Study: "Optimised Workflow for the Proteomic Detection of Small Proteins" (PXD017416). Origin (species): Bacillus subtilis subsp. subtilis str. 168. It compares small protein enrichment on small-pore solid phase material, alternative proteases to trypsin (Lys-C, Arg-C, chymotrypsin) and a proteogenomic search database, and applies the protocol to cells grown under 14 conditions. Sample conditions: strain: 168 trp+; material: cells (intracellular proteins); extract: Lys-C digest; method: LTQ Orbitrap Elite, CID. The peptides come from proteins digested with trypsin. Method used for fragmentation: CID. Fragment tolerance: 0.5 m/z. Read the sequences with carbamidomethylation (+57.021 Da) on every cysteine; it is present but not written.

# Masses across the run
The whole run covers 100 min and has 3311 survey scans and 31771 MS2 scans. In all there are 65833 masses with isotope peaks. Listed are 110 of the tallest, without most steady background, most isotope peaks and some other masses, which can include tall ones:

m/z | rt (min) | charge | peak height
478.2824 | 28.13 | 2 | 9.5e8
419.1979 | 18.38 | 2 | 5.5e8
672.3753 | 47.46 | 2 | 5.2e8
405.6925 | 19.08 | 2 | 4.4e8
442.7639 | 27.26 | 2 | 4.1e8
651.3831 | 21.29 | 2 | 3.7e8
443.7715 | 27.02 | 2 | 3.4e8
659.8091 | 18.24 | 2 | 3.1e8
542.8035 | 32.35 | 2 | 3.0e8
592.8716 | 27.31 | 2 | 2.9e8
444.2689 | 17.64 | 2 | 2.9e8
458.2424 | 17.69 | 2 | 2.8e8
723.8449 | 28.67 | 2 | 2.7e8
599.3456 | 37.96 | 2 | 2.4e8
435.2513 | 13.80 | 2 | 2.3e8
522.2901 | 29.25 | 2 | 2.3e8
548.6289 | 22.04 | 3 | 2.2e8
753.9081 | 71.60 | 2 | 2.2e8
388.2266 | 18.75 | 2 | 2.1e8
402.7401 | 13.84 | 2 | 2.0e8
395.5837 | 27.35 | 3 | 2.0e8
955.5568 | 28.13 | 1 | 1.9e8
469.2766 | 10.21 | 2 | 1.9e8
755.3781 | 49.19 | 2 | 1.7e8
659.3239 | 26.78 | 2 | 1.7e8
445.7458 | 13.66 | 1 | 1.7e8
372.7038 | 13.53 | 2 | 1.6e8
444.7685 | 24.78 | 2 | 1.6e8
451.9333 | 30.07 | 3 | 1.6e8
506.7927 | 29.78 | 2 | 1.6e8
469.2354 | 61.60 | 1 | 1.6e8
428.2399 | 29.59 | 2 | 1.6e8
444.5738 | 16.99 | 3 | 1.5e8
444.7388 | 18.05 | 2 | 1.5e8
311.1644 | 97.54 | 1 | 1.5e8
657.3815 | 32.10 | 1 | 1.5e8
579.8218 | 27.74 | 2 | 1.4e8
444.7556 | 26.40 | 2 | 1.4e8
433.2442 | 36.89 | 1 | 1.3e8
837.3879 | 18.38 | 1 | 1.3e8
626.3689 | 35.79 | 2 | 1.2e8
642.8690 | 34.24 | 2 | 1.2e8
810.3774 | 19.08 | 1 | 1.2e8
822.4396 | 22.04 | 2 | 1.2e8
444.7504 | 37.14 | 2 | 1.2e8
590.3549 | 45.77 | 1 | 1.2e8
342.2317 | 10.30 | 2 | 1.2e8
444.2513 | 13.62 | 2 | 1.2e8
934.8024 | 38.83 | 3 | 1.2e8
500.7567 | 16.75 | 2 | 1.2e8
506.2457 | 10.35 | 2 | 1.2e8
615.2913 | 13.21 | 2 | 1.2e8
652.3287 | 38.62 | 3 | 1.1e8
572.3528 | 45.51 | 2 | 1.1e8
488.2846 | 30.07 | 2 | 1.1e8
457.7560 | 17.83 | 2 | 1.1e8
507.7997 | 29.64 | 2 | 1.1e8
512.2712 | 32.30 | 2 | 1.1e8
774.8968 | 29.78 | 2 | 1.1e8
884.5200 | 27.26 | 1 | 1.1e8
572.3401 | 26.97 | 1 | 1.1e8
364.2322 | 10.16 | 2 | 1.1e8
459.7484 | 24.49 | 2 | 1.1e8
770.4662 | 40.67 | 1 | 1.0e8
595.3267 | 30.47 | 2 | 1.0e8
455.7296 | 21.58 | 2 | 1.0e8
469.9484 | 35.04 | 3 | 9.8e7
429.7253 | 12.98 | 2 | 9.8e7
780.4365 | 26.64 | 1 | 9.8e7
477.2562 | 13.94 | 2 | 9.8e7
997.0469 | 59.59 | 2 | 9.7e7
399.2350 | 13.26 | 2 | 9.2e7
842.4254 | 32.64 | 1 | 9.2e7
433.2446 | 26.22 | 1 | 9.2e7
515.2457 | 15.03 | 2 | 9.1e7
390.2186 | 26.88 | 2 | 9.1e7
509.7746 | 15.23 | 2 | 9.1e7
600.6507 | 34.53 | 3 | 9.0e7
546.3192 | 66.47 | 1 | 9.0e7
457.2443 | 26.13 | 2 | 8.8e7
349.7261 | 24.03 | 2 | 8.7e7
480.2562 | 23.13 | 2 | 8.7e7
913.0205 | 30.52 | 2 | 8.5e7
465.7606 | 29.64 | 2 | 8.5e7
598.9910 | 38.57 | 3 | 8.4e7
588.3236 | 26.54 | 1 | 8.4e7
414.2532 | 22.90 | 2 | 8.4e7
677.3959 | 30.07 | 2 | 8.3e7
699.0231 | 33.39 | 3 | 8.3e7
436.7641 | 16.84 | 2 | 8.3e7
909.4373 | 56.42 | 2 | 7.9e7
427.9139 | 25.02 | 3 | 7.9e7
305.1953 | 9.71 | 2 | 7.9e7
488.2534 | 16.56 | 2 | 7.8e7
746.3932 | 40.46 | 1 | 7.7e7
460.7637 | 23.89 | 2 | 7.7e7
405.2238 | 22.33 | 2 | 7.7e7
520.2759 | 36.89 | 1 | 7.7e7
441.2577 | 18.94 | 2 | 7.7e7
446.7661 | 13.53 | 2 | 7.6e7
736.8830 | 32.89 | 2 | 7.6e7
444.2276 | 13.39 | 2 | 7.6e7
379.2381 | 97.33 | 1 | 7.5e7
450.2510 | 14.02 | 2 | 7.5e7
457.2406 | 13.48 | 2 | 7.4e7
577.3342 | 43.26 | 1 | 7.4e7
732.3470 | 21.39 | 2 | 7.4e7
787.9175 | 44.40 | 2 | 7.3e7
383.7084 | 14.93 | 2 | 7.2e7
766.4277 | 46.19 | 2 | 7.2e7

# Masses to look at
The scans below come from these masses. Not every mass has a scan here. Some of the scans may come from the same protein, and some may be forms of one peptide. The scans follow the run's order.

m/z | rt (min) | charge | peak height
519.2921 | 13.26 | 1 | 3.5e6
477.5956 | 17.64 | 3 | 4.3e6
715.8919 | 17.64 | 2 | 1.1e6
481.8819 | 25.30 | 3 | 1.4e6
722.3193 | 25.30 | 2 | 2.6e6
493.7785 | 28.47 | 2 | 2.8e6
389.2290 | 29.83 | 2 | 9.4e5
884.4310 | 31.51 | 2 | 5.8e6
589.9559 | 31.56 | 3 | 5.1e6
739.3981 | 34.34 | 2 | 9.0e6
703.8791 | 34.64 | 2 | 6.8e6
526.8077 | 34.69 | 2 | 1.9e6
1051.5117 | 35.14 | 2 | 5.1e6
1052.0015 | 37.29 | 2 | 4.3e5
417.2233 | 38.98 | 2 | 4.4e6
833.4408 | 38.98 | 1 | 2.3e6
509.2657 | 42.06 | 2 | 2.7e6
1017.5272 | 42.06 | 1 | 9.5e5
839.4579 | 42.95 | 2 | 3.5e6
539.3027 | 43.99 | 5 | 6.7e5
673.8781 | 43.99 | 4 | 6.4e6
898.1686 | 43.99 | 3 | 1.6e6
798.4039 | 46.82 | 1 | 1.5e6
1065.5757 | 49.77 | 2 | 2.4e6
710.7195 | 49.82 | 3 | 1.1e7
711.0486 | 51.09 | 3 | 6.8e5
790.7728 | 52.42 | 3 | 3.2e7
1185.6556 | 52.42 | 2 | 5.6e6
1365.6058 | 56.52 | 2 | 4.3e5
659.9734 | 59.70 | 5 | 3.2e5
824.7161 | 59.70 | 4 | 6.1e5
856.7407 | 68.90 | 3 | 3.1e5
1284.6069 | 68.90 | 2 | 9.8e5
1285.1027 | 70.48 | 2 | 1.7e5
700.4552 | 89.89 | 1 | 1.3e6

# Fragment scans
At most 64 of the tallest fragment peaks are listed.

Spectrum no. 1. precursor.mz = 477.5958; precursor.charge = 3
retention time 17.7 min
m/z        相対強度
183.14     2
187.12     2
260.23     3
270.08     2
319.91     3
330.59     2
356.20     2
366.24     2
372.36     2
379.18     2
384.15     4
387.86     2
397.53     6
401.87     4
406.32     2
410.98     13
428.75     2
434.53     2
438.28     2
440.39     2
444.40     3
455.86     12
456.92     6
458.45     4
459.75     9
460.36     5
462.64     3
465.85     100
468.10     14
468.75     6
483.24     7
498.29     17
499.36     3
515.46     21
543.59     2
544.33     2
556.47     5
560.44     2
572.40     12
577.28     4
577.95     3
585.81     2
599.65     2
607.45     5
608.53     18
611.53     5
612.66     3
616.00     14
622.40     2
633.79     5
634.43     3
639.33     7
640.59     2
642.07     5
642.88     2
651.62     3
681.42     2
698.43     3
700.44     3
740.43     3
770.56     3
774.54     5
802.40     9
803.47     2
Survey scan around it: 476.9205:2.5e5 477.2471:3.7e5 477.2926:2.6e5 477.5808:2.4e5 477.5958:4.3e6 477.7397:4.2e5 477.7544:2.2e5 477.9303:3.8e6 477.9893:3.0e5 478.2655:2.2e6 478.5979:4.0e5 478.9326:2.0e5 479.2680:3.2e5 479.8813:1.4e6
Putative IDs:
* EASNVRYLTHIK - confident
From: NADH dehydrogenase-like protein YjlD (yjlD, P80861)
Annotated peaks: 410.98 = b7²⁺; 465.85 = y7²⁺; 498.29 = y4; 499.36 = y4 isotope; 515.46 = y8²⁺; 572.40 = y9²⁺; 611.53 = y5; 616.00 = y10²⁺; 651.62 = y11²⁺; 774.54 = y6; 802.40 = b7-H2O; 803.47 = b7-H2O isotope

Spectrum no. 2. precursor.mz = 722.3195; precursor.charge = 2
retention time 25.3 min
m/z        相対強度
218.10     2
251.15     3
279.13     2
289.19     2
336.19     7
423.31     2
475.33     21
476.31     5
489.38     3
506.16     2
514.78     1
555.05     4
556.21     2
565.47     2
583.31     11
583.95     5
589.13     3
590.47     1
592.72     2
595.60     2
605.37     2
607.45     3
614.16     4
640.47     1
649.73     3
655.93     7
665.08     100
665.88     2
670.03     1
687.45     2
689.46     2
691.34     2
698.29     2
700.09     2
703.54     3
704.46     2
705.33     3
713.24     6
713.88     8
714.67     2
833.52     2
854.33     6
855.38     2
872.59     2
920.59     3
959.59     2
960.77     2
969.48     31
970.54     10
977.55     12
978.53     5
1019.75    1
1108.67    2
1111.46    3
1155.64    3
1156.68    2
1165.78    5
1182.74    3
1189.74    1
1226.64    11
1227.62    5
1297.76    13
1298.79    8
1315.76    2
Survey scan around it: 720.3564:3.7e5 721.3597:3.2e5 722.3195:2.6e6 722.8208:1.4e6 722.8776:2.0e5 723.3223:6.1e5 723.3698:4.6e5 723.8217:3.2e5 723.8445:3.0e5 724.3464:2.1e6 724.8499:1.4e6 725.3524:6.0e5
Putative IDs:
* DYGMGSSRDWAAK - confident
From: Aconitate hydratase A (citB, P09339)
Annotated peaks: 218.10 = y2; 251.15 = a2; 289.19 = y3; 336.19 = b3; 475.33 = y4; 476.31 = y4 isotope; 489.38 = y9²⁺; 555.05 = y10²⁺; 583.31 = y11²⁺ or a6; 665.08 = y12²⁺; 698.29 = b7; 833.52 = y7; 854.33 = b8; 855.38 = b8 isotope; 920.59 = y8; 969.48 = b9; 970.54 = b9 isotope; 977.55 = y9; 978.53 = y9 isotope; 1155.64 = b10; 1156.68 = b10 isotope; 1165.78 = y11; 1226.64 = b11; 1227.62 = b11 isotope; 1297.76 = b12; 1298.79 = b12 isotope

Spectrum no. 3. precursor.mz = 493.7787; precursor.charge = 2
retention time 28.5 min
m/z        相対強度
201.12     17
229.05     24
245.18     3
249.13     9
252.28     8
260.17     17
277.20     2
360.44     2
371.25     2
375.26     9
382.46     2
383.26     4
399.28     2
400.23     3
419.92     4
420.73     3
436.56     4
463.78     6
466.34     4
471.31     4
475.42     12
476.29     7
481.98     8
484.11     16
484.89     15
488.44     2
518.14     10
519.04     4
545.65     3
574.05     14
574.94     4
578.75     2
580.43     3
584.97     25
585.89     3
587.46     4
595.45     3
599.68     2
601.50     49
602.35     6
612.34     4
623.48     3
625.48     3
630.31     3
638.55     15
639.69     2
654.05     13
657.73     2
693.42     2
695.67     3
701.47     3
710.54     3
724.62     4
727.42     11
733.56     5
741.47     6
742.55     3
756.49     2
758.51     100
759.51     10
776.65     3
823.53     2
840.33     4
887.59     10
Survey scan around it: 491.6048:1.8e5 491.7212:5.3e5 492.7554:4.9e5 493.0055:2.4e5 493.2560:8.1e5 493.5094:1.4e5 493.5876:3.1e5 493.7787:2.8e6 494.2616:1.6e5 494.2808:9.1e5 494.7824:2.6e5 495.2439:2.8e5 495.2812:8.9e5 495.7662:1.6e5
Putative IDs:
* VEGNVIDLK - confident
From: NADH dehydrogenase-like protein YjlD (yjlD, P80861)
Annotated peaks: 201.12 = a2; 229.05 = b2; 260.17 = y2; 375.26 = y3; 383.26 = b4-NH3; 400.23 = b4; 488.44 = y4; 587.46 = y5; 612.34 = b6; 701.47 = y6; 727.42 = b7; 741.47 = y7-NH3; 742.55 = y7-NH3 isotope; 758.51 = y7; 759.51 = y7 isotope; 823.53 = b8-NH3; 887.59 = y8

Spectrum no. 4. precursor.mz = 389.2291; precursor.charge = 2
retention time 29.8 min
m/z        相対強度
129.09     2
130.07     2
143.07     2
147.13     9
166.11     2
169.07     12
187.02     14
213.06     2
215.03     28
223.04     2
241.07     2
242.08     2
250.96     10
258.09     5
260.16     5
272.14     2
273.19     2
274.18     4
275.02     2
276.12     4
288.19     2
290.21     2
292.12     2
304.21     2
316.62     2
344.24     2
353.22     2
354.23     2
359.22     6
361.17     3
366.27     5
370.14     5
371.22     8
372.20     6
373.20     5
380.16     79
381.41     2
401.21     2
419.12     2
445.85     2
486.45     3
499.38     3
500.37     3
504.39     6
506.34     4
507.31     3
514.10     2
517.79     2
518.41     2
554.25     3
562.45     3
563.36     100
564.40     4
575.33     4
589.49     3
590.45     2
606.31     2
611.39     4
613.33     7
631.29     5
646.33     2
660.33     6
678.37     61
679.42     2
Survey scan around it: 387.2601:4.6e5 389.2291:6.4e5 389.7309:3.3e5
Putative IDs:
* VDGFVIK - confident
From: Aconitate hydratase A (citB, P09339)
Annotated peaks: 130.07 = y1-NH3; 147.13 = y1; 187.02 = a2; 215.03 = b2; 260.16 = y2; 272.14 = b3; 359.22 = y3; 380.16 = p-H2O²⁺; 401.21 = b4-H2O; 419.12 = b4; 506.34 = y4; 563.36 = y5; 564.40 = y5 isotope; 613.33 = b6-H2O; 631.29 = b6; 660.33 = y6-H2O; 678.37 = y6; 679.42 = y6 isotope

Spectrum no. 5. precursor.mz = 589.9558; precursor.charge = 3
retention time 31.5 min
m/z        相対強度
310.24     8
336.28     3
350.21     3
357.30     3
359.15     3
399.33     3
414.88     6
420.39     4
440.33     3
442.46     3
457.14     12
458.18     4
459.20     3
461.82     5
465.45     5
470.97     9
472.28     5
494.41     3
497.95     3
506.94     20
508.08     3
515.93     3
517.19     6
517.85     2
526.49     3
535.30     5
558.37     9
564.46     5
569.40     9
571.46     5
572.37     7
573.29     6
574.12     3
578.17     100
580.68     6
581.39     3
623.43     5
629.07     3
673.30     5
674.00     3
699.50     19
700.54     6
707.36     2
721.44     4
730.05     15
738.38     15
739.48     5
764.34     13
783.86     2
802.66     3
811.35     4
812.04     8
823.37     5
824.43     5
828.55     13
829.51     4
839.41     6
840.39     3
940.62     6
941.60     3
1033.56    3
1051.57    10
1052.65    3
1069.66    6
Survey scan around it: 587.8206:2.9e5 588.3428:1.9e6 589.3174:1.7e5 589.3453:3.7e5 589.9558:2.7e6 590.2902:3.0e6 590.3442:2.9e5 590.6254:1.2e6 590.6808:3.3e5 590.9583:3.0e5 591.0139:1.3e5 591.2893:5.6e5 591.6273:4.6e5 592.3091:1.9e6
Putative IDs:
* RWNEIETTDEALYK - confident
From: Aconitate hydratase A (citB, P09339)
Annotated peaks: 310.24 = y2; 420.39 = y7²⁺; 457.14 = b3 or b7-NH3²⁺; 470.97 = y8²⁺; 494.41 = y4; 506.94 = b8-H2O²⁺; 558.37 = a4; 569.40 = b4-NH3; 623.43 = y5; 699.50 = b5; 700.54 = b5 isotope; 730.05 = b12²⁺; 738.38 = y6; 739.48 = y6 isotope; 828.55 = b6; 829.51 = b6 isotope; 839.41 = y7; 840.39 = y7 isotope; 940.62 = y8; 941.60 = y8 isotope; 1051.57 = y9-H2O; 1052.65 = y9-H2O isotope; 1069.66 = y9

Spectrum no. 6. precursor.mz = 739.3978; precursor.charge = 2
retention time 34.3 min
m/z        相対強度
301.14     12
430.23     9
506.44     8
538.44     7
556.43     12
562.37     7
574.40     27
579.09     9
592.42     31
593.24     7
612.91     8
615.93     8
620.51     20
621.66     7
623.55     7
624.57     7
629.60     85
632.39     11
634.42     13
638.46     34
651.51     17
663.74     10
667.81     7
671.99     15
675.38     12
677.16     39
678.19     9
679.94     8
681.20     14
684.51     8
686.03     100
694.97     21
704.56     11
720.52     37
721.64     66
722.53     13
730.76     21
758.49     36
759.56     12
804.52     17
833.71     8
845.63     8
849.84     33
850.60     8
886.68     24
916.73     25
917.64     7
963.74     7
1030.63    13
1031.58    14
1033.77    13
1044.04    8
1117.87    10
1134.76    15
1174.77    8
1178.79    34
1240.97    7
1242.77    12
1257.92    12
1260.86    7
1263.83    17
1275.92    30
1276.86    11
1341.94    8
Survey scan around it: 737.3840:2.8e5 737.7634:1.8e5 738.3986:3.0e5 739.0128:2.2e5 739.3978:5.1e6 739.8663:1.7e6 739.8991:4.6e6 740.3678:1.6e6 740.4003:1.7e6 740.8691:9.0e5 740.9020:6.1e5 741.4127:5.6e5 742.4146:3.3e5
Putative IDs:
* TLETFKPVNSGTLA - confident
From: NADH dehydrogenase-like protein YjlD (yjlD, P80861)
Annotated peaks: 562.37 = y6; 574.40 = b5-H2O; 592.42 = b5; 593.24 = b5 isotope; 623.55 = y12-H2O²⁺; 632.39 = y12²⁺; 638.46 = b12²⁺; 694.97 = b13²⁺; 720.52 = b6; 730.76 = p-H2O²⁺; 758.49 = y8; 759.56 = y8 isotope; 886.68 = y9; 916.73 = b8; 917.64 = b8 isotope; 1030.63 = b9; 1033.77 = y10; 1134.76 = y11; 1174.77 = b11; 1263.83 = y12; 1275.92 = b12; 1276.86 = b12 isotope

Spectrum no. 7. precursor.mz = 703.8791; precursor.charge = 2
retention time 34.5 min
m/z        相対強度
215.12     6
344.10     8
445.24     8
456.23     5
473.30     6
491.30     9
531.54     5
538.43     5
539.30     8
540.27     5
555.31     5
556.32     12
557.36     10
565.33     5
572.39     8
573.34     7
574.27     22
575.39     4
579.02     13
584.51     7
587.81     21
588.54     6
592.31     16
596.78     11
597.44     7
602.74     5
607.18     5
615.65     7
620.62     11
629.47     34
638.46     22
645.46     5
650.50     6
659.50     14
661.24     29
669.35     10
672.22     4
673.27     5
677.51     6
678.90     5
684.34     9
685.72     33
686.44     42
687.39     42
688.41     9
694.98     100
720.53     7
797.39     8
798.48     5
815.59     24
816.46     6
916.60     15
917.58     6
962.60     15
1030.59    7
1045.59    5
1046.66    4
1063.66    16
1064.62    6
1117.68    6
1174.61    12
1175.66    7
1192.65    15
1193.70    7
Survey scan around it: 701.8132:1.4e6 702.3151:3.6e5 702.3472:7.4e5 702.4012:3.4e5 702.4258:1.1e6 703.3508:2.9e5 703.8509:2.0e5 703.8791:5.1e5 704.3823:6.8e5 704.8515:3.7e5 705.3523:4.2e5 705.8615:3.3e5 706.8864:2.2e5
Relative to scan 6, the neutral mass is about 71.04 Da lighter. Shared peaks include that scan's b5, b6, b8, b9, b11 and b12²⁺. Shifted by that mass: that scan's y6 to 491.30 (y5 here), y8 to 687.39 (y7 here), y9 to 815.59 (y8 here), y10 to 962.60 (y9 here), y11 to 1063.66 (y10 here).
Putative IDs:
* TLETFKPVNSGTL - confident
From: NADH dehydrogenase-like protein YjlD (yjlD, P80861)
Annotated peaks: 344.10 = b3; 445.24 = b4; 473.30 = y5-H2O; 491.30 = y5; 572.39 = y6-H2O; 574.27 = b5-H2O; 575.39 = b5-H2O isotope; 587.81 = b11²⁺ or y11-H2O²⁺; 592.31 = b5; 596.78 = y11²⁺; 629.47 = b12-H2O²⁺; 638.46 = b12²⁺; 669.35 = y7-H2O; 687.39 = y7; 688.41 = y7 isotope; 694.98 = p-H2O²⁺; 720.53 = b6; 815.59 = y8; 816.46 = y8 isotope; 916.60 = b8; 917.58 = b8 isotope; 962.60 = y9; 1030.59 = b9; 1045.59 = y10-H2O; 1063.66 = y10; 1064.62 = y10 isotope; 1117.68 = b10; 1174.61 = b11; 1192.65 = y11; 1193.70 = y11 isotope

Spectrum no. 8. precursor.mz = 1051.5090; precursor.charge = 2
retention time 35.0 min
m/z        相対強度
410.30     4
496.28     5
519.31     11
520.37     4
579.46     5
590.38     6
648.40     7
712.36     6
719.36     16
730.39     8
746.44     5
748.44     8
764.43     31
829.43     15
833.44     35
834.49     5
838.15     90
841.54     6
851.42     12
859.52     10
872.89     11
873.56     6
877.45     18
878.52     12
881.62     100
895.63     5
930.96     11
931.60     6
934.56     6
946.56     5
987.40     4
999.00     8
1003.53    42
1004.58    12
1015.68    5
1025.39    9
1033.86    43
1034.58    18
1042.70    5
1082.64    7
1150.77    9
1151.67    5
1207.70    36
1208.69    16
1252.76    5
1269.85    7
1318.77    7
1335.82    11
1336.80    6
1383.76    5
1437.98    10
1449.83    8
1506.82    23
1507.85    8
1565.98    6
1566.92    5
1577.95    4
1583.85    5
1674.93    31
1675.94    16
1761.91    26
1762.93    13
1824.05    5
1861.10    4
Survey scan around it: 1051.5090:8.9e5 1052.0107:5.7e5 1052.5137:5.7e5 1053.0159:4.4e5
Putative IDs:
* QLVSPAGNQGFGLNAEEENK - confident
From: Aconitate hydratase A (citB, P09339)
Annotated peaks: 410.30 = b4-H2O; 519.31 = y4; 520.37 = y4 isotope; 579.46 = b6-NH3; 648.40 = y5; 719.36 = y6; 833.44 = y7; 834.49 = y7 isotope; 838.15 = y16²⁺; 877.45 = b9-H2O; 881.62 = y17²⁺; 895.63 = b9; 930.96 = y18²⁺; 934.56 = b10-H2O; 946.56 = y8; 1003.53 = y9; 1004.58 = y9 isotope; 1042.70 = p-H2O²⁺; 1082.64 = b11-NH3; 1150.77 = y10; 1151.67 = y10 isotope; 1207.70 = y11; 1208.69 = y11 isotope; 1252.76 = b13-NH3; 1269.85 = b13; 1318.77 = y12-NH3; 1335.82 = y12; 1336.80 = y12 isotope; 1383.76 = b14; 1449.83 = y13; 1506.82 = y14; 1507.85 = y14 isotope; 1565.98 = b16-H2O; 1577.95 = y15; 1583.85 = b16; 1674.93 = y16; 1675.94 = y16 isotope; 1761.91 = y17; 1762.93 = y17 isotope; 1824.05 = b18-H2O; 1861.10 = y18

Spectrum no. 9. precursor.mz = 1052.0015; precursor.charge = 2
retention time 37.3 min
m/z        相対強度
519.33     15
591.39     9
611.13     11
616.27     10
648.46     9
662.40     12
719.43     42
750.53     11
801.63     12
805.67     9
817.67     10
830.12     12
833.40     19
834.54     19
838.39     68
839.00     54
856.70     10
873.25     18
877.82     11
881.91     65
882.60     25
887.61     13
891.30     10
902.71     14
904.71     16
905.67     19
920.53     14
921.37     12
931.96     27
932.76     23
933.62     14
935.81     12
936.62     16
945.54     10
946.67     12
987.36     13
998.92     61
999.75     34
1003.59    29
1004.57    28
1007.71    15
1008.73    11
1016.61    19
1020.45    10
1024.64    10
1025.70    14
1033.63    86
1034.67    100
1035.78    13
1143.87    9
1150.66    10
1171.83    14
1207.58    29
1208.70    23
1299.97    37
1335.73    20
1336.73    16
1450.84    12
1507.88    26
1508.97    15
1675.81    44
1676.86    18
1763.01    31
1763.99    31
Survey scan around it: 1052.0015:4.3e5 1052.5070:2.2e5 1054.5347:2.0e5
Against scan 8, this peptide measures about 0.99 Da heavier. Shared peaks include that scan's y7, y8, y9, y10, y11, y12, y16²⁺ and y17²⁺.
Putative IDs:
* QLVSPAGN[Deamidated]QGFGLNAEEENK - possible
* QLVSPAGNQ[Deamidated]GFGLNAEEENK - possible
From: Aconitate hydratase A (citB, P09339)
Annotated peaks (best match): 519.33 = y4; 648.46 = y5; 719.43 = y6; 750.53 = b8-H2O; 833.40 = y7; 838.39 = y16²⁺; 881.91 = y17²⁺; 936.62 = b10-NH3; 946.67 = y8; 1003.59 = y9; 1150.66 = y10; 1207.58 = y11; 1208.70 = y11 isotope; 1335.73 = y12; 1336.73 = y12 isotope; 1450.84 = y13; 1507.88 = y14; 1508.97 = y14 isotope; 1675.81 = y16; 1676.86 = y16 isotope; 1763.01 = y17; 1763.99 = y17 isotope

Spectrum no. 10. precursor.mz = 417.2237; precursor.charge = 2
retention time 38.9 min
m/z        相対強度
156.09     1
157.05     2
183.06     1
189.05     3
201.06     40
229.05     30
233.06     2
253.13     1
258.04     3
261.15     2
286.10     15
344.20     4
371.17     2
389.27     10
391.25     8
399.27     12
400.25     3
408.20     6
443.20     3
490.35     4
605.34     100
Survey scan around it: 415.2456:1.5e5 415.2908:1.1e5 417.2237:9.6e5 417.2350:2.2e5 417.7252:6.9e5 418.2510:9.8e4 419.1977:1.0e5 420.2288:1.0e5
Putative IDs:
* DIDVPFK - probable
From: Aconitate hydratase A (citB, P09339)
Annotated peaks: 201.06 = a2; 229.05 = b2; 344.20 = b3; 391.25 = y3; 408.20 = p-H2O²⁺; 443.20 = b4; 490.35 = y4; 605.34 = y5

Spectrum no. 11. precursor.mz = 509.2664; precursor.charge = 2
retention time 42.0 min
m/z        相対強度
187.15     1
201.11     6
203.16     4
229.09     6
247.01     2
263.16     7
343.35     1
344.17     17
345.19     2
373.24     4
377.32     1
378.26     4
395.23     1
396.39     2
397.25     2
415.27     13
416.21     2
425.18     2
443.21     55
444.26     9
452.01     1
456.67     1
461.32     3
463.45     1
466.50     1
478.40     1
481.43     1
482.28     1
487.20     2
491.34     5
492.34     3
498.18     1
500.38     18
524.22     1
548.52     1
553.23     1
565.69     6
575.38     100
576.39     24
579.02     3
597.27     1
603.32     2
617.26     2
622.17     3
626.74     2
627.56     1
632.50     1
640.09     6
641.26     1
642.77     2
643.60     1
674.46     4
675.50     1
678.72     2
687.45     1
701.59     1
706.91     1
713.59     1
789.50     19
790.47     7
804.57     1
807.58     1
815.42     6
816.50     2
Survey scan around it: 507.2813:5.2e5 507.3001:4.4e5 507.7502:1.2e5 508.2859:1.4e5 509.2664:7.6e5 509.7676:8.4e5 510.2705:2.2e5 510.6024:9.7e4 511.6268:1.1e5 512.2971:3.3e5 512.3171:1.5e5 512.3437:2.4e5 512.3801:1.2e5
Relative to scan 10, this peptide measures about 184.09 Da heavier. Shared peaks include that scan's b2, b3 and b4. Moved by the same mass: that scan's y3 to 575.38 (y5 here), y4 to 674.46 (y6 here), y5 to 789.50 (y7 here).
Putative IDs:
* DIDVPFKPS - confident
From: Aconitate hydratase A (citB, P09339)
Annotated peaks: 201.11 = a2; 203.16 = y2; 229.09 = b2; 344.17 = b3; 415.27 = a4; 443.21 = b4; 444.26 = b4 isotope; 461.32 = y4-NH3; 500.38 = p-H2O²⁺; 575.38 = y5; 576.39 = y5 isotope; 674.46 = y6; 675.50 = y6 isotope; 789.50 = y7; 790.47 = y7 isotope; 815.42 = b7; 816.50 = b7 isotope

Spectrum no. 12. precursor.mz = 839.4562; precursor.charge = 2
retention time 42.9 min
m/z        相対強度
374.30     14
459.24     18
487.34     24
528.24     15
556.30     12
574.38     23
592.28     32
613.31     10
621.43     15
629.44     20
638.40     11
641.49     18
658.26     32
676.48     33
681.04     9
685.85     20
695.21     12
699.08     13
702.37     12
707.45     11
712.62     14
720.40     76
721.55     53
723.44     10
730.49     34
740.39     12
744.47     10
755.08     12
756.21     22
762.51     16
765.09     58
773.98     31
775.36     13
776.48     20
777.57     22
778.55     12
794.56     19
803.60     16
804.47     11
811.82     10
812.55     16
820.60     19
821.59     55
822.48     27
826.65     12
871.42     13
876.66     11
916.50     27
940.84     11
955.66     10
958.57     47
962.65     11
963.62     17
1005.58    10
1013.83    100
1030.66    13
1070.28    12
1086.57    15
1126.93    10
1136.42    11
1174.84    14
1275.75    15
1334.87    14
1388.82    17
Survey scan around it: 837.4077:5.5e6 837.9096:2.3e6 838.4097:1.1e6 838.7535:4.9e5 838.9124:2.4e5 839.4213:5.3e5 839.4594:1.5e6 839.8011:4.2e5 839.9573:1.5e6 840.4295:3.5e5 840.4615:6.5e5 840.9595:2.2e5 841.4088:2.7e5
Compared with scan 6, the neutral mass is about 200.12 Da heavier. Recurring here: scan 6's b5, b6, b8, b9 and b12. Moved by the same mass: that scan's y6 to 762.51 (y8 here), y8 to 958.57 (y10 here), y9 to 1086.57 (y11 here), y11 to 1334.87 (y13 here).
Putative IDs:
* TLETFKPVNSGTLASL - confident
From: NADH dehydrogenase-like protein YjlD (yjlD, P80861)
Annotated peaks: 574.38 = b5-H2O; 592.28 = b5; 702.37 = b6-H2O; 720.40 = b6; 730.49 = b14²⁺; 762.51 = y8; 773.98 = b15²⁺; 916.50 = b8; 958.57 = y10; 1030.66 = b9; 1086.57 = y11; 1275.75 = b12; 1334.87 = y13; 1388.82 = b13

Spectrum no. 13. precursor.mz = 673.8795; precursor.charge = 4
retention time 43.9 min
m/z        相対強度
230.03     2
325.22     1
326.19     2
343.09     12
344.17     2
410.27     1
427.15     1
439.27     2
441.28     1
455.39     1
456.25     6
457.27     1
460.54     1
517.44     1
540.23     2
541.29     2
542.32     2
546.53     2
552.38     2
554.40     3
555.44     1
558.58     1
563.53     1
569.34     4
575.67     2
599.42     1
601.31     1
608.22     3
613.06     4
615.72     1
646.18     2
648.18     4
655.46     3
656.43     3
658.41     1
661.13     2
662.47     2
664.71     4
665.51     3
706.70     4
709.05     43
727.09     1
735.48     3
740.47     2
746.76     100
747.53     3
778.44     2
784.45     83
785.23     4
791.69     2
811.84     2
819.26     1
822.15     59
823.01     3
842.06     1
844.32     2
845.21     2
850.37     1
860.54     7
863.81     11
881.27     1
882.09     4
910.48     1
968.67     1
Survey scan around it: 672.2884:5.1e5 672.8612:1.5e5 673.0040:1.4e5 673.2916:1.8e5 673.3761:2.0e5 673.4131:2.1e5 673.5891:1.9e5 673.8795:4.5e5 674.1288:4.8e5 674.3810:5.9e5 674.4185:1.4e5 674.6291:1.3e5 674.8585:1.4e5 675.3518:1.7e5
Putative IDs:
* NDLLITSVLSGNRNFEGRIHPLVK - confident
From: Aconitate hydratase A (citB, P09339)
Annotated peaks: 326.19 = b3-NH3; 343.09 = b3; 569.34 = b5; 655.46 = y11²⁺; 709.05 = y19³⁺; 746.76 = y20³⁺ or b20³⁺; 784.45 = y21³⁺; 822.15 = y22³⁺

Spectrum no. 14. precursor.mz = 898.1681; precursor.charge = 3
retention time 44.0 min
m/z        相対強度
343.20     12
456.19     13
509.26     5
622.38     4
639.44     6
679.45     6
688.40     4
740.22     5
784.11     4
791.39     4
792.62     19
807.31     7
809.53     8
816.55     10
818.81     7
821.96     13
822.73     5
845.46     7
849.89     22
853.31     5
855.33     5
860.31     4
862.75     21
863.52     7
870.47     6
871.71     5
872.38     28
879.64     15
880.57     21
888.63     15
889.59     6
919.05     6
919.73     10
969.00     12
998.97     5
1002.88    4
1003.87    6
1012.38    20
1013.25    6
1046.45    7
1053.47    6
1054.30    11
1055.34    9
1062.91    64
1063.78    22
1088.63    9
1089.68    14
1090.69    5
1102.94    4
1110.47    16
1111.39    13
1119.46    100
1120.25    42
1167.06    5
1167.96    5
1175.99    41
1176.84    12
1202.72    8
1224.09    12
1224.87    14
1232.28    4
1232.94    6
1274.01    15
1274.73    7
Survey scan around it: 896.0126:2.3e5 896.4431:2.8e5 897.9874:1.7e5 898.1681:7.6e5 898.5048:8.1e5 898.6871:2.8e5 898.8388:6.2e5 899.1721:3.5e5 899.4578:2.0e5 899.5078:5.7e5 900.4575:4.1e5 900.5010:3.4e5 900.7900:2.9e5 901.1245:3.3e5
Putative IDs:
* NDLLITSVLSGNRNFEGRIHPLVK - confident
From: Aconitate hydratase A (citB, P09339)
Annotated peaks: 343.20 = b3; 456.19 = b4 or y4; 688.40 = y6-H2O; 821.96 = y22³⁺; 845.46 = y7-NH3; 862.75 = y15²⁺ or y7; 919.05 = y16²⁺; 969.00 = y17²⁺; 1012.38 = y18²⁺; 1062.91 = y19²⁺; 1119.46 = y20²⁺ or b20²⁺; 1175.99 = y21²⁺; 1224.09 = b22²⁺; 1232.28 = y22²⁺; 1274.01 = b23²⁺

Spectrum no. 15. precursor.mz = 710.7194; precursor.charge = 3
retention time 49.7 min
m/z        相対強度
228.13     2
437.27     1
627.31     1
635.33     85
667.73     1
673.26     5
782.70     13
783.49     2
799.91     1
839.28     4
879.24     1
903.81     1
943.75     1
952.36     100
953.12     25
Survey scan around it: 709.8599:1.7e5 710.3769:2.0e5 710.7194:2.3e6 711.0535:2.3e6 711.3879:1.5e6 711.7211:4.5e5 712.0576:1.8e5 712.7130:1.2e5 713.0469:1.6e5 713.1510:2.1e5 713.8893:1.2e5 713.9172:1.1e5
Putative IDs:
* INPEIPVDLVIDHSVQVDK - probable
From: Aconitate hydratase A (citB, P09339)
Annotated peaks: 228.13 = b2; 635.33 = y17³⁺; 673.26 = y18³⁺; 782.70 = y14²⁺; 839.28 = y15²⁺; 952.36 = y17²⁺

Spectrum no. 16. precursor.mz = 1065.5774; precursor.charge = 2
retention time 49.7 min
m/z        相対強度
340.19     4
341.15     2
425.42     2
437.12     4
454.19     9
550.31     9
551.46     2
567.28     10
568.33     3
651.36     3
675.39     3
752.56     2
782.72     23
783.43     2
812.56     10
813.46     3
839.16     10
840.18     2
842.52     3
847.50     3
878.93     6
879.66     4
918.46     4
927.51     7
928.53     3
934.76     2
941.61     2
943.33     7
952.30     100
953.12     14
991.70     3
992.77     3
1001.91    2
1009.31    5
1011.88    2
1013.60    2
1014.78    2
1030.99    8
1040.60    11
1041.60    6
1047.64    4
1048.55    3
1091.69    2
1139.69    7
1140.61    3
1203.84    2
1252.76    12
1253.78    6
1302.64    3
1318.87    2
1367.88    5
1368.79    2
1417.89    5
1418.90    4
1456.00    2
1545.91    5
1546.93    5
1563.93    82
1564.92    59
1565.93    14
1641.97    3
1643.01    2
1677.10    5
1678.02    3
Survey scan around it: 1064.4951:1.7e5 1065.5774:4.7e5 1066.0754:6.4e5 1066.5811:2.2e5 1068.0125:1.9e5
Same neutral mass as scan 15, in a different charge state and at about the same time. Shared peaks include scan 15's y14²⁺, y15²⁺ and y17²⁺.
Putative IDs:
* INPEIPVDLVIDHSVQVDK - confident
From: Aconitate hydratase A (citB, P09339)
Annotated peaks: 454.19 = b4; 550.31 = b5-NH3; 551.46 = b5-NH3 isotope; 567.28 = b5; 568.33 = b5 isotope; 675.39 = y6; 782.72 = y14²⁺; 812.56 = y7; 813.46 = y7 isotope; 839.16 = y15²⁺; 927.51 = y8; 928.53 = y8 isotope; 952.30 = y17²⁺; 991.70 = b9; 1009.31 = y18²⁺; 1040.60 = y9; 1041.60 = y9 isotope; 1139.69 = y10; 1140.61 = y10 isotope; 1203.84 = b11; 1252.76 = y11; 1253.78 = y11 isotope; 1318.87 = b12; 1367.88 = y12; 1368.79 = y12 isotope; 1456.00 = b13; 1545.91 = y14-H2O; 1546.93 = y14-NH3; 1563.93 = y14; 1564.92 = y14 isotope; 1641.97 = b15; 1643.01 = b15 isotope; 1677.10 = y15; 1678.02 = y15 isotope

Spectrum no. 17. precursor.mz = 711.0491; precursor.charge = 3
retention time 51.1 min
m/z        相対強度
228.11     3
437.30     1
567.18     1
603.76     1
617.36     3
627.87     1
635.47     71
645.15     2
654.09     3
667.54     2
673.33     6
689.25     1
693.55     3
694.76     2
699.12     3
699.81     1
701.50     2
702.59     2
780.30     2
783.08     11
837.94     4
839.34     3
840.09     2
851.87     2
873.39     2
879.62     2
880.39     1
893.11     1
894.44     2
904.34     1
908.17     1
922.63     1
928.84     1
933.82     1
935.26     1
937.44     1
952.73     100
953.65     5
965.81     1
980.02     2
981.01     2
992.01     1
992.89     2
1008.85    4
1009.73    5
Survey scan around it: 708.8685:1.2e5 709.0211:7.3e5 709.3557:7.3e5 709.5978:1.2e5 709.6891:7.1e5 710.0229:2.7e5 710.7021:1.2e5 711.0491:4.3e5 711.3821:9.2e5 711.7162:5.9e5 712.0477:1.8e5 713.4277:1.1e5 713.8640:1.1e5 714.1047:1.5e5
Compared with scan 16, this peptide measures about 0.99 Da heavier. The peaks in common include scan 16's y14²⁺, y15²⁺, y17²⁺ and y18²⁺.
Putative IDs:
* INPEIPVDLVIDHSVQ[Deamidated]VDK - likely
From: Aconitate hydratase A (citB, P09339), if the peptide is right
Annotated peaks: 228.11 = b2; 635.47 = y17³⁺; 783.08 = y14²⁺; 839.34 = y15²⁺; 952.73 = y17²⁺; 1009.73 = y18²⁺

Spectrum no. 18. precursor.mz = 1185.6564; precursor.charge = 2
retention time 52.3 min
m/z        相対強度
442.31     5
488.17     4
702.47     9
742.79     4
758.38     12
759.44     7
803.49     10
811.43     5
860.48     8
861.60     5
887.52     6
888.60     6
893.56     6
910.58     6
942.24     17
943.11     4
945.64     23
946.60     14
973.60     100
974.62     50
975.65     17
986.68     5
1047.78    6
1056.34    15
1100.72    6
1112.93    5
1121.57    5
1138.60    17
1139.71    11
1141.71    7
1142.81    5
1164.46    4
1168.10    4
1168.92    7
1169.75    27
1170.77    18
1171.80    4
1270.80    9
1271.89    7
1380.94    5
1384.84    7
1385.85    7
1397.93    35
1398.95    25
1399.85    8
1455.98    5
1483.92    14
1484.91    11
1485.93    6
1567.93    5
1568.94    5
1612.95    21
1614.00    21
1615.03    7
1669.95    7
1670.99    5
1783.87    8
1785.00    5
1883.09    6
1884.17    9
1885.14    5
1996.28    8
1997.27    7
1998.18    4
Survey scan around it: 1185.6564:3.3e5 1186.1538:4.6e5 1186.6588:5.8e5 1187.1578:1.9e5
Compared with scan 3, this peptide measures about 1383.76 Da heavier. Recurring here: that scan's y7 and y8. Shifted by that mass: that scan's b2 to 1612.95 (b15 here), b4 to 1783.87 (b17 here), b6 to 1996.28 (b19 here).
Putative IDs:
* RGVEFLTGLPVTNVEGNVIDLK - confident
From: NADH dehydrogenase-like protein YjlD (yjlD, P80861)
Annotated peaks: 442.31 = b4; 702.47 = b6; 758.38 = y7; 759.44 = y7 isotope; 803.49 = b7; 860.48 = b8; 861.60 = b8 isotope; 887.52 = y8; 942.24 = b18²⁺; 945.64 = a9; 973.60 = b9; 974.62 = b9 isotope; 986.68 = y9; 1056.34 = b20²⁺; 1100.72 = y10; 1141.71 = a11; 1169.75 = b11; 1170.77 = b11 isotope; 1270.80 = b12; 1271.89 = b12 isotope; 1380.94 = y13-NH3; 1384.84 = b13; 1385.85 = b13 isotope; 1397.93 = y13; 1398.95 = y13 isotope; 1455.98 = a14; 1483.92 = b14; 1484.91 = b14 isotope; 1567.93 = y15; 1568.94 = y15 isotope; 1612.95 = b15; 1614.00 = b15 isotope; 1669.95 = b16; 1670.99 = b16 isotope; 1783.87 = b17; 1785.00 = b17 isotope; 1883.09 = b18; 1996.28 = b19; 1997.27 = b19 isotope

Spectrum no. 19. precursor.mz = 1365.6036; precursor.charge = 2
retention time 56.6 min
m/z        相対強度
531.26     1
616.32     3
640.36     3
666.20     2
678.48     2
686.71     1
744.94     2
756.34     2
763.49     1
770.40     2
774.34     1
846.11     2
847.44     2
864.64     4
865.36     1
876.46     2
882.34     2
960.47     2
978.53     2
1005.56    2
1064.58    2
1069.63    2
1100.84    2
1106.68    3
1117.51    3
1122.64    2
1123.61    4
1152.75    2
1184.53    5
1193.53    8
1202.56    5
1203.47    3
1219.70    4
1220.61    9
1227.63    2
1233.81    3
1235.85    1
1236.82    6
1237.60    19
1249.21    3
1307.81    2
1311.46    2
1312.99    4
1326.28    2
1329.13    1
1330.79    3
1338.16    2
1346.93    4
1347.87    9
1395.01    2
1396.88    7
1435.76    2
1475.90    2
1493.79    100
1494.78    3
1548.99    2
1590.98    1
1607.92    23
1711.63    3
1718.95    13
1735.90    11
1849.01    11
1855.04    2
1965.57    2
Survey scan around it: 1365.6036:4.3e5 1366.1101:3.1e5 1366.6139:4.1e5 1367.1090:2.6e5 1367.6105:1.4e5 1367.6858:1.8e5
Putative IDs:
* WDNDSTYIQNPPFFEEMSVEPGK - probable
From: Aconitate hydratase A (citB, P09339)
Annotated peaks: 531.26 = b4; 616.32 = y6; 865.36 = b7-NH3; 876.46 = y8; 882.34 = b7; 978.53 = b8-NH3; 1005.56 = y9; 1100.84 = y19²⁺; 1106.68 = b9-NH3; 1123.61 = b9; 1219.70 = b10-H2O; 1220.61 = b10-NH3; 1237.60 = b10; 1396.88 = y12; 1475.90 = y13-H2O; 1493.79 = y13; 1494.78 = y13 isotope; 1607.92 = y14; 1718.95 = y15-NH3; 1735.90 = y15; 1849.01 = y16

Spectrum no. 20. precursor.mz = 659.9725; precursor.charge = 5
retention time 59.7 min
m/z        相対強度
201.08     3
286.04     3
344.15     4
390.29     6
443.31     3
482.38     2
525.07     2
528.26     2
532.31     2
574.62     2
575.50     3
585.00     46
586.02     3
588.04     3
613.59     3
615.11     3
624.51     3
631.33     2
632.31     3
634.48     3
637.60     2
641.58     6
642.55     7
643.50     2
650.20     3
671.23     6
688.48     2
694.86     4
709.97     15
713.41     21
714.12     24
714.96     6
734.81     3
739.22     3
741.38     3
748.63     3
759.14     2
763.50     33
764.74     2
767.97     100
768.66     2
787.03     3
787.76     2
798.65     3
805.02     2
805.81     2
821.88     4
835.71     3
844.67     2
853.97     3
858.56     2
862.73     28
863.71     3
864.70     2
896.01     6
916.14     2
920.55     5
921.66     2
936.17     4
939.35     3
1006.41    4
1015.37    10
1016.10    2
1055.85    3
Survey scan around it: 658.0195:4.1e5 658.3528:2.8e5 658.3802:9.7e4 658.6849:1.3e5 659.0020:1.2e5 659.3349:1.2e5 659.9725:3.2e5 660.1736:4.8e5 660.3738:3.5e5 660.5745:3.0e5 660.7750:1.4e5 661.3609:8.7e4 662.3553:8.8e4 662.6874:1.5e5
Putative IDs:
* DIDVPFKPSRVILQDFTGVPAVVDLASLRK - probable
From: Aconitate hydratase A (citB, P09339)
Annotated peaks: 201.08 = a2; 443.31 = b4; 585.00 = y11²⁺; 709.97 = b19³⁺; 713.41 = y14²⁺; 787.03 = y15²⁺; 844.67 = y16²⁺; 862.73 = b15²⁺; 1015.37 = b18²⁺

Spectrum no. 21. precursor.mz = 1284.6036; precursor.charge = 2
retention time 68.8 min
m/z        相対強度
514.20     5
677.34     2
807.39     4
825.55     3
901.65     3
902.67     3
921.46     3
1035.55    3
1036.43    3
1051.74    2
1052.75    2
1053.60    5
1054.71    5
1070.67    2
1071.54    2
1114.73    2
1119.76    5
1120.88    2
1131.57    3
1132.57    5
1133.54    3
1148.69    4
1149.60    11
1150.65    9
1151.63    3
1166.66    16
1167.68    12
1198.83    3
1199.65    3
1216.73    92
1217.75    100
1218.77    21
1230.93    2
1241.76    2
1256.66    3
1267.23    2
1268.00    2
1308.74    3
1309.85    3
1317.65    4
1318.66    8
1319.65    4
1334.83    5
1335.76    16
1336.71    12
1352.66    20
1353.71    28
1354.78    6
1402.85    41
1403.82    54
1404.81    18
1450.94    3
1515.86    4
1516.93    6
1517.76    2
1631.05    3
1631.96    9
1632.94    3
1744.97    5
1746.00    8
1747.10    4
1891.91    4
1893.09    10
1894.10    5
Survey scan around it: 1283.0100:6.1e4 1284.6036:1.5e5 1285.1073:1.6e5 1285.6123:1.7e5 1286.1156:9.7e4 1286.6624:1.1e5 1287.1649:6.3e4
Putative IDs:
* DGQNVYFNDIWPSMDEINALVK - probable
From: Aconitate hydratase A (citB, P09339)
Annotated peaks: 677.34 = b6; 807.39 = b7-NH3; 901.65 = y8; 921.46 = b8-NH3; 1035.55 = b9-H2O; 1036.43 = b9-NH3; 1053.60 = b9; 1119.76 = y10; 1120.88 = y10 isotope; 1148.69 = b10-H2O; 1149.60 = b10-NH3; 1150.65 = b10-NH3 isotope; 1166.66 = b10; 1167.68 = b10 isotope; 1216.73 = y11; 1334.83 = b11-H2O; 1335.76 = b11-NH3; 1336.71 = b11-NH3 isotope; 1352.66 = b11; 1402.85 = y12; 1515.86 = y13; 1631.05 = y14; 1744.97 = y15

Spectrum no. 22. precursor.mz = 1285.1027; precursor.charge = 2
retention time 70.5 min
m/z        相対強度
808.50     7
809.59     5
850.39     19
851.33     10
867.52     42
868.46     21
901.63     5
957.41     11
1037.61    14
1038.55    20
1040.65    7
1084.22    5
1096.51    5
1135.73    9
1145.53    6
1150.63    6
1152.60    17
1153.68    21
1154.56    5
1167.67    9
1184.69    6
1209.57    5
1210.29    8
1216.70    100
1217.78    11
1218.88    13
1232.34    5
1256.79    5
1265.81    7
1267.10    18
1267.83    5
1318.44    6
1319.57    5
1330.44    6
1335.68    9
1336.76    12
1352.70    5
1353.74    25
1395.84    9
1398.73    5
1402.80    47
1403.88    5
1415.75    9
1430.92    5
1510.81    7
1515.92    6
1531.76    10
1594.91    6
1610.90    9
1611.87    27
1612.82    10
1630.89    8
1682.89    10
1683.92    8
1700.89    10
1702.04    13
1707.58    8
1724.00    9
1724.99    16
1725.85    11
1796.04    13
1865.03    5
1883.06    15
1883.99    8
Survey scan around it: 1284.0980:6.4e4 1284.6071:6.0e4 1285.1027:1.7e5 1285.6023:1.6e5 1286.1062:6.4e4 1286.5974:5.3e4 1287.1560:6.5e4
Putative IDs:
* DGQN[Deamidated]VYFNDIWPSMDEINALVK - unlikely
* DGQ[Deamidated]NVYFNDIWPSMDEINALVK - unlikely
* DGQNVYFN[Deamidated]DIWPSMDEINALVK - unlikely
From: Aconitate hydratase A (citB, P09339), if the peptide is right
Annotated peaks (best match): 808.50 = b7-NH3; 809.59 = b7-NH3 isotope; 901.63 = y8; 1037.61 = b9-NH3; 1150.63 = b10-NH3; 1167.67 = b10; 1216.70 = y11; 1217.78 = y11 isotope; 1218.88 = y21-H2O²⁺; 1335.68 = b11-H2O; 1336.76 = b11-NH3; 1353.74 = b11; 1402.80 = y12; 1403.88 = y12 isotope; 1515.92 = y13; 1630.89 = y14

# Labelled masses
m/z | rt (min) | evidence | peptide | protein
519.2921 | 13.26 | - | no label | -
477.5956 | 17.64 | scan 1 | EASNVRYLTHIK | yjlD
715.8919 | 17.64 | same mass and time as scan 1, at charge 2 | EASNVRYLTHIK | yjlD
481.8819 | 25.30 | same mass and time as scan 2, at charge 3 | DYGMGSSRDWAAK | citB
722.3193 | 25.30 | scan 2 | DYGMGSSRDWAAK | citB
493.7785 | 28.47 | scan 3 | VEGNVIDLK | yjlD
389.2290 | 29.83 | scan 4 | VDGFVIK | citB
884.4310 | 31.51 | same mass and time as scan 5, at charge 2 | RWNEIETTDEALYK | citB
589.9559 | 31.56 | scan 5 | RWNEIETTDEALYK | citB
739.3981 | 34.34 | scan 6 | TLETFKPVNSGTLA | yjlD
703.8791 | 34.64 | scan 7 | TLETFKPVNSGTL | yjlD
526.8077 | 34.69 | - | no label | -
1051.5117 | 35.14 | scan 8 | QLVSPAGNQGFGLNAEEENK | citB
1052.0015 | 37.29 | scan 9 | QLVSPAGN[Deamidated]QGFGLNAEEENK (site uncertain) | citB
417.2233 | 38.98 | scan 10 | DIDVPFK | citB
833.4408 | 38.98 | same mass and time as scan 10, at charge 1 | DIDVPFK | citB
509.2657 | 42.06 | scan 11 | DIDVPFKPS | citB
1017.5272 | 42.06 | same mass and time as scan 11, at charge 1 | DIDVPFKPS | citB
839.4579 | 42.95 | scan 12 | TLETFKPVNSGTLASL | yjlD
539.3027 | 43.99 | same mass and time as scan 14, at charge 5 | NDLLITSVLSGNRNFEGRIHPLVK | citB
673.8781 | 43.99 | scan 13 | NDLLITSVLSGNRNFEGRIHPLVK | citB
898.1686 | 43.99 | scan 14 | NDLLITSVLSGNRNFEGRIHPLVK | citB
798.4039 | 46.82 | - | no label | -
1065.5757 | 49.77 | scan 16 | INPEIPVDLVIDHSVQVDK | citB
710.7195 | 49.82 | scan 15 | INPEIPVDLVIDHSVQVDK | citB
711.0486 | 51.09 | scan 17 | INPEIPVDLVIDHSVQ[Deamidated]VDK (uncertain) | citB, if the peptide is right
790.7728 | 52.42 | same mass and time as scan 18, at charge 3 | RGVEFLTGLPVTNVEGNVIDLK | yjlD
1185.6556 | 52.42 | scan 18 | RGVEFLTGLPVTNVEGNVIDLK | yjlD
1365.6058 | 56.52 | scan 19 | WDNDSTYIQNPPFFEEMSVEPGK | citB
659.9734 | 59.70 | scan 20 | DIDVPFKPSRVILQDFTGVPAVVDLASLRK | citB
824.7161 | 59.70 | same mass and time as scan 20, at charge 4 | DIDVPFKPSRVILQDFTGVPAVVDLASLRK | citB
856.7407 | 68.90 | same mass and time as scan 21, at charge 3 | DGQNVYFNDIWPSMDEINALVK | citB
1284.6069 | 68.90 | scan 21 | DGQNVYFNDIWPSMDEINALVK | citB
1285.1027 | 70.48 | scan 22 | DGQN[Deamidated]VYFNDIWPSMDEINALVK (only a guess) | citB, if the peptide is right
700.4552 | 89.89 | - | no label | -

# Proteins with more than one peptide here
- Scans 1, 3, 6, 7, 12 and 18: 6 peptides of NADH dehydrogenase-like protein YjlD (yjlD, P80861). These scans cover residues 221-242, 333-348 and 374-385 of its 392 residues.
- Scans 2, 4, 5, 8, 9, 10, 11, 13, 14, 15, 16, 19, 20 and 21: 11 peptides of Aconitate hydratase A (citB, P09339). These scans cover residues 60-66, 83-112, 124-142, 404-423, 537-560, 593-614, 635-671 and 787-799 of its 909 residues. Scans 17 and 22 may belong here too.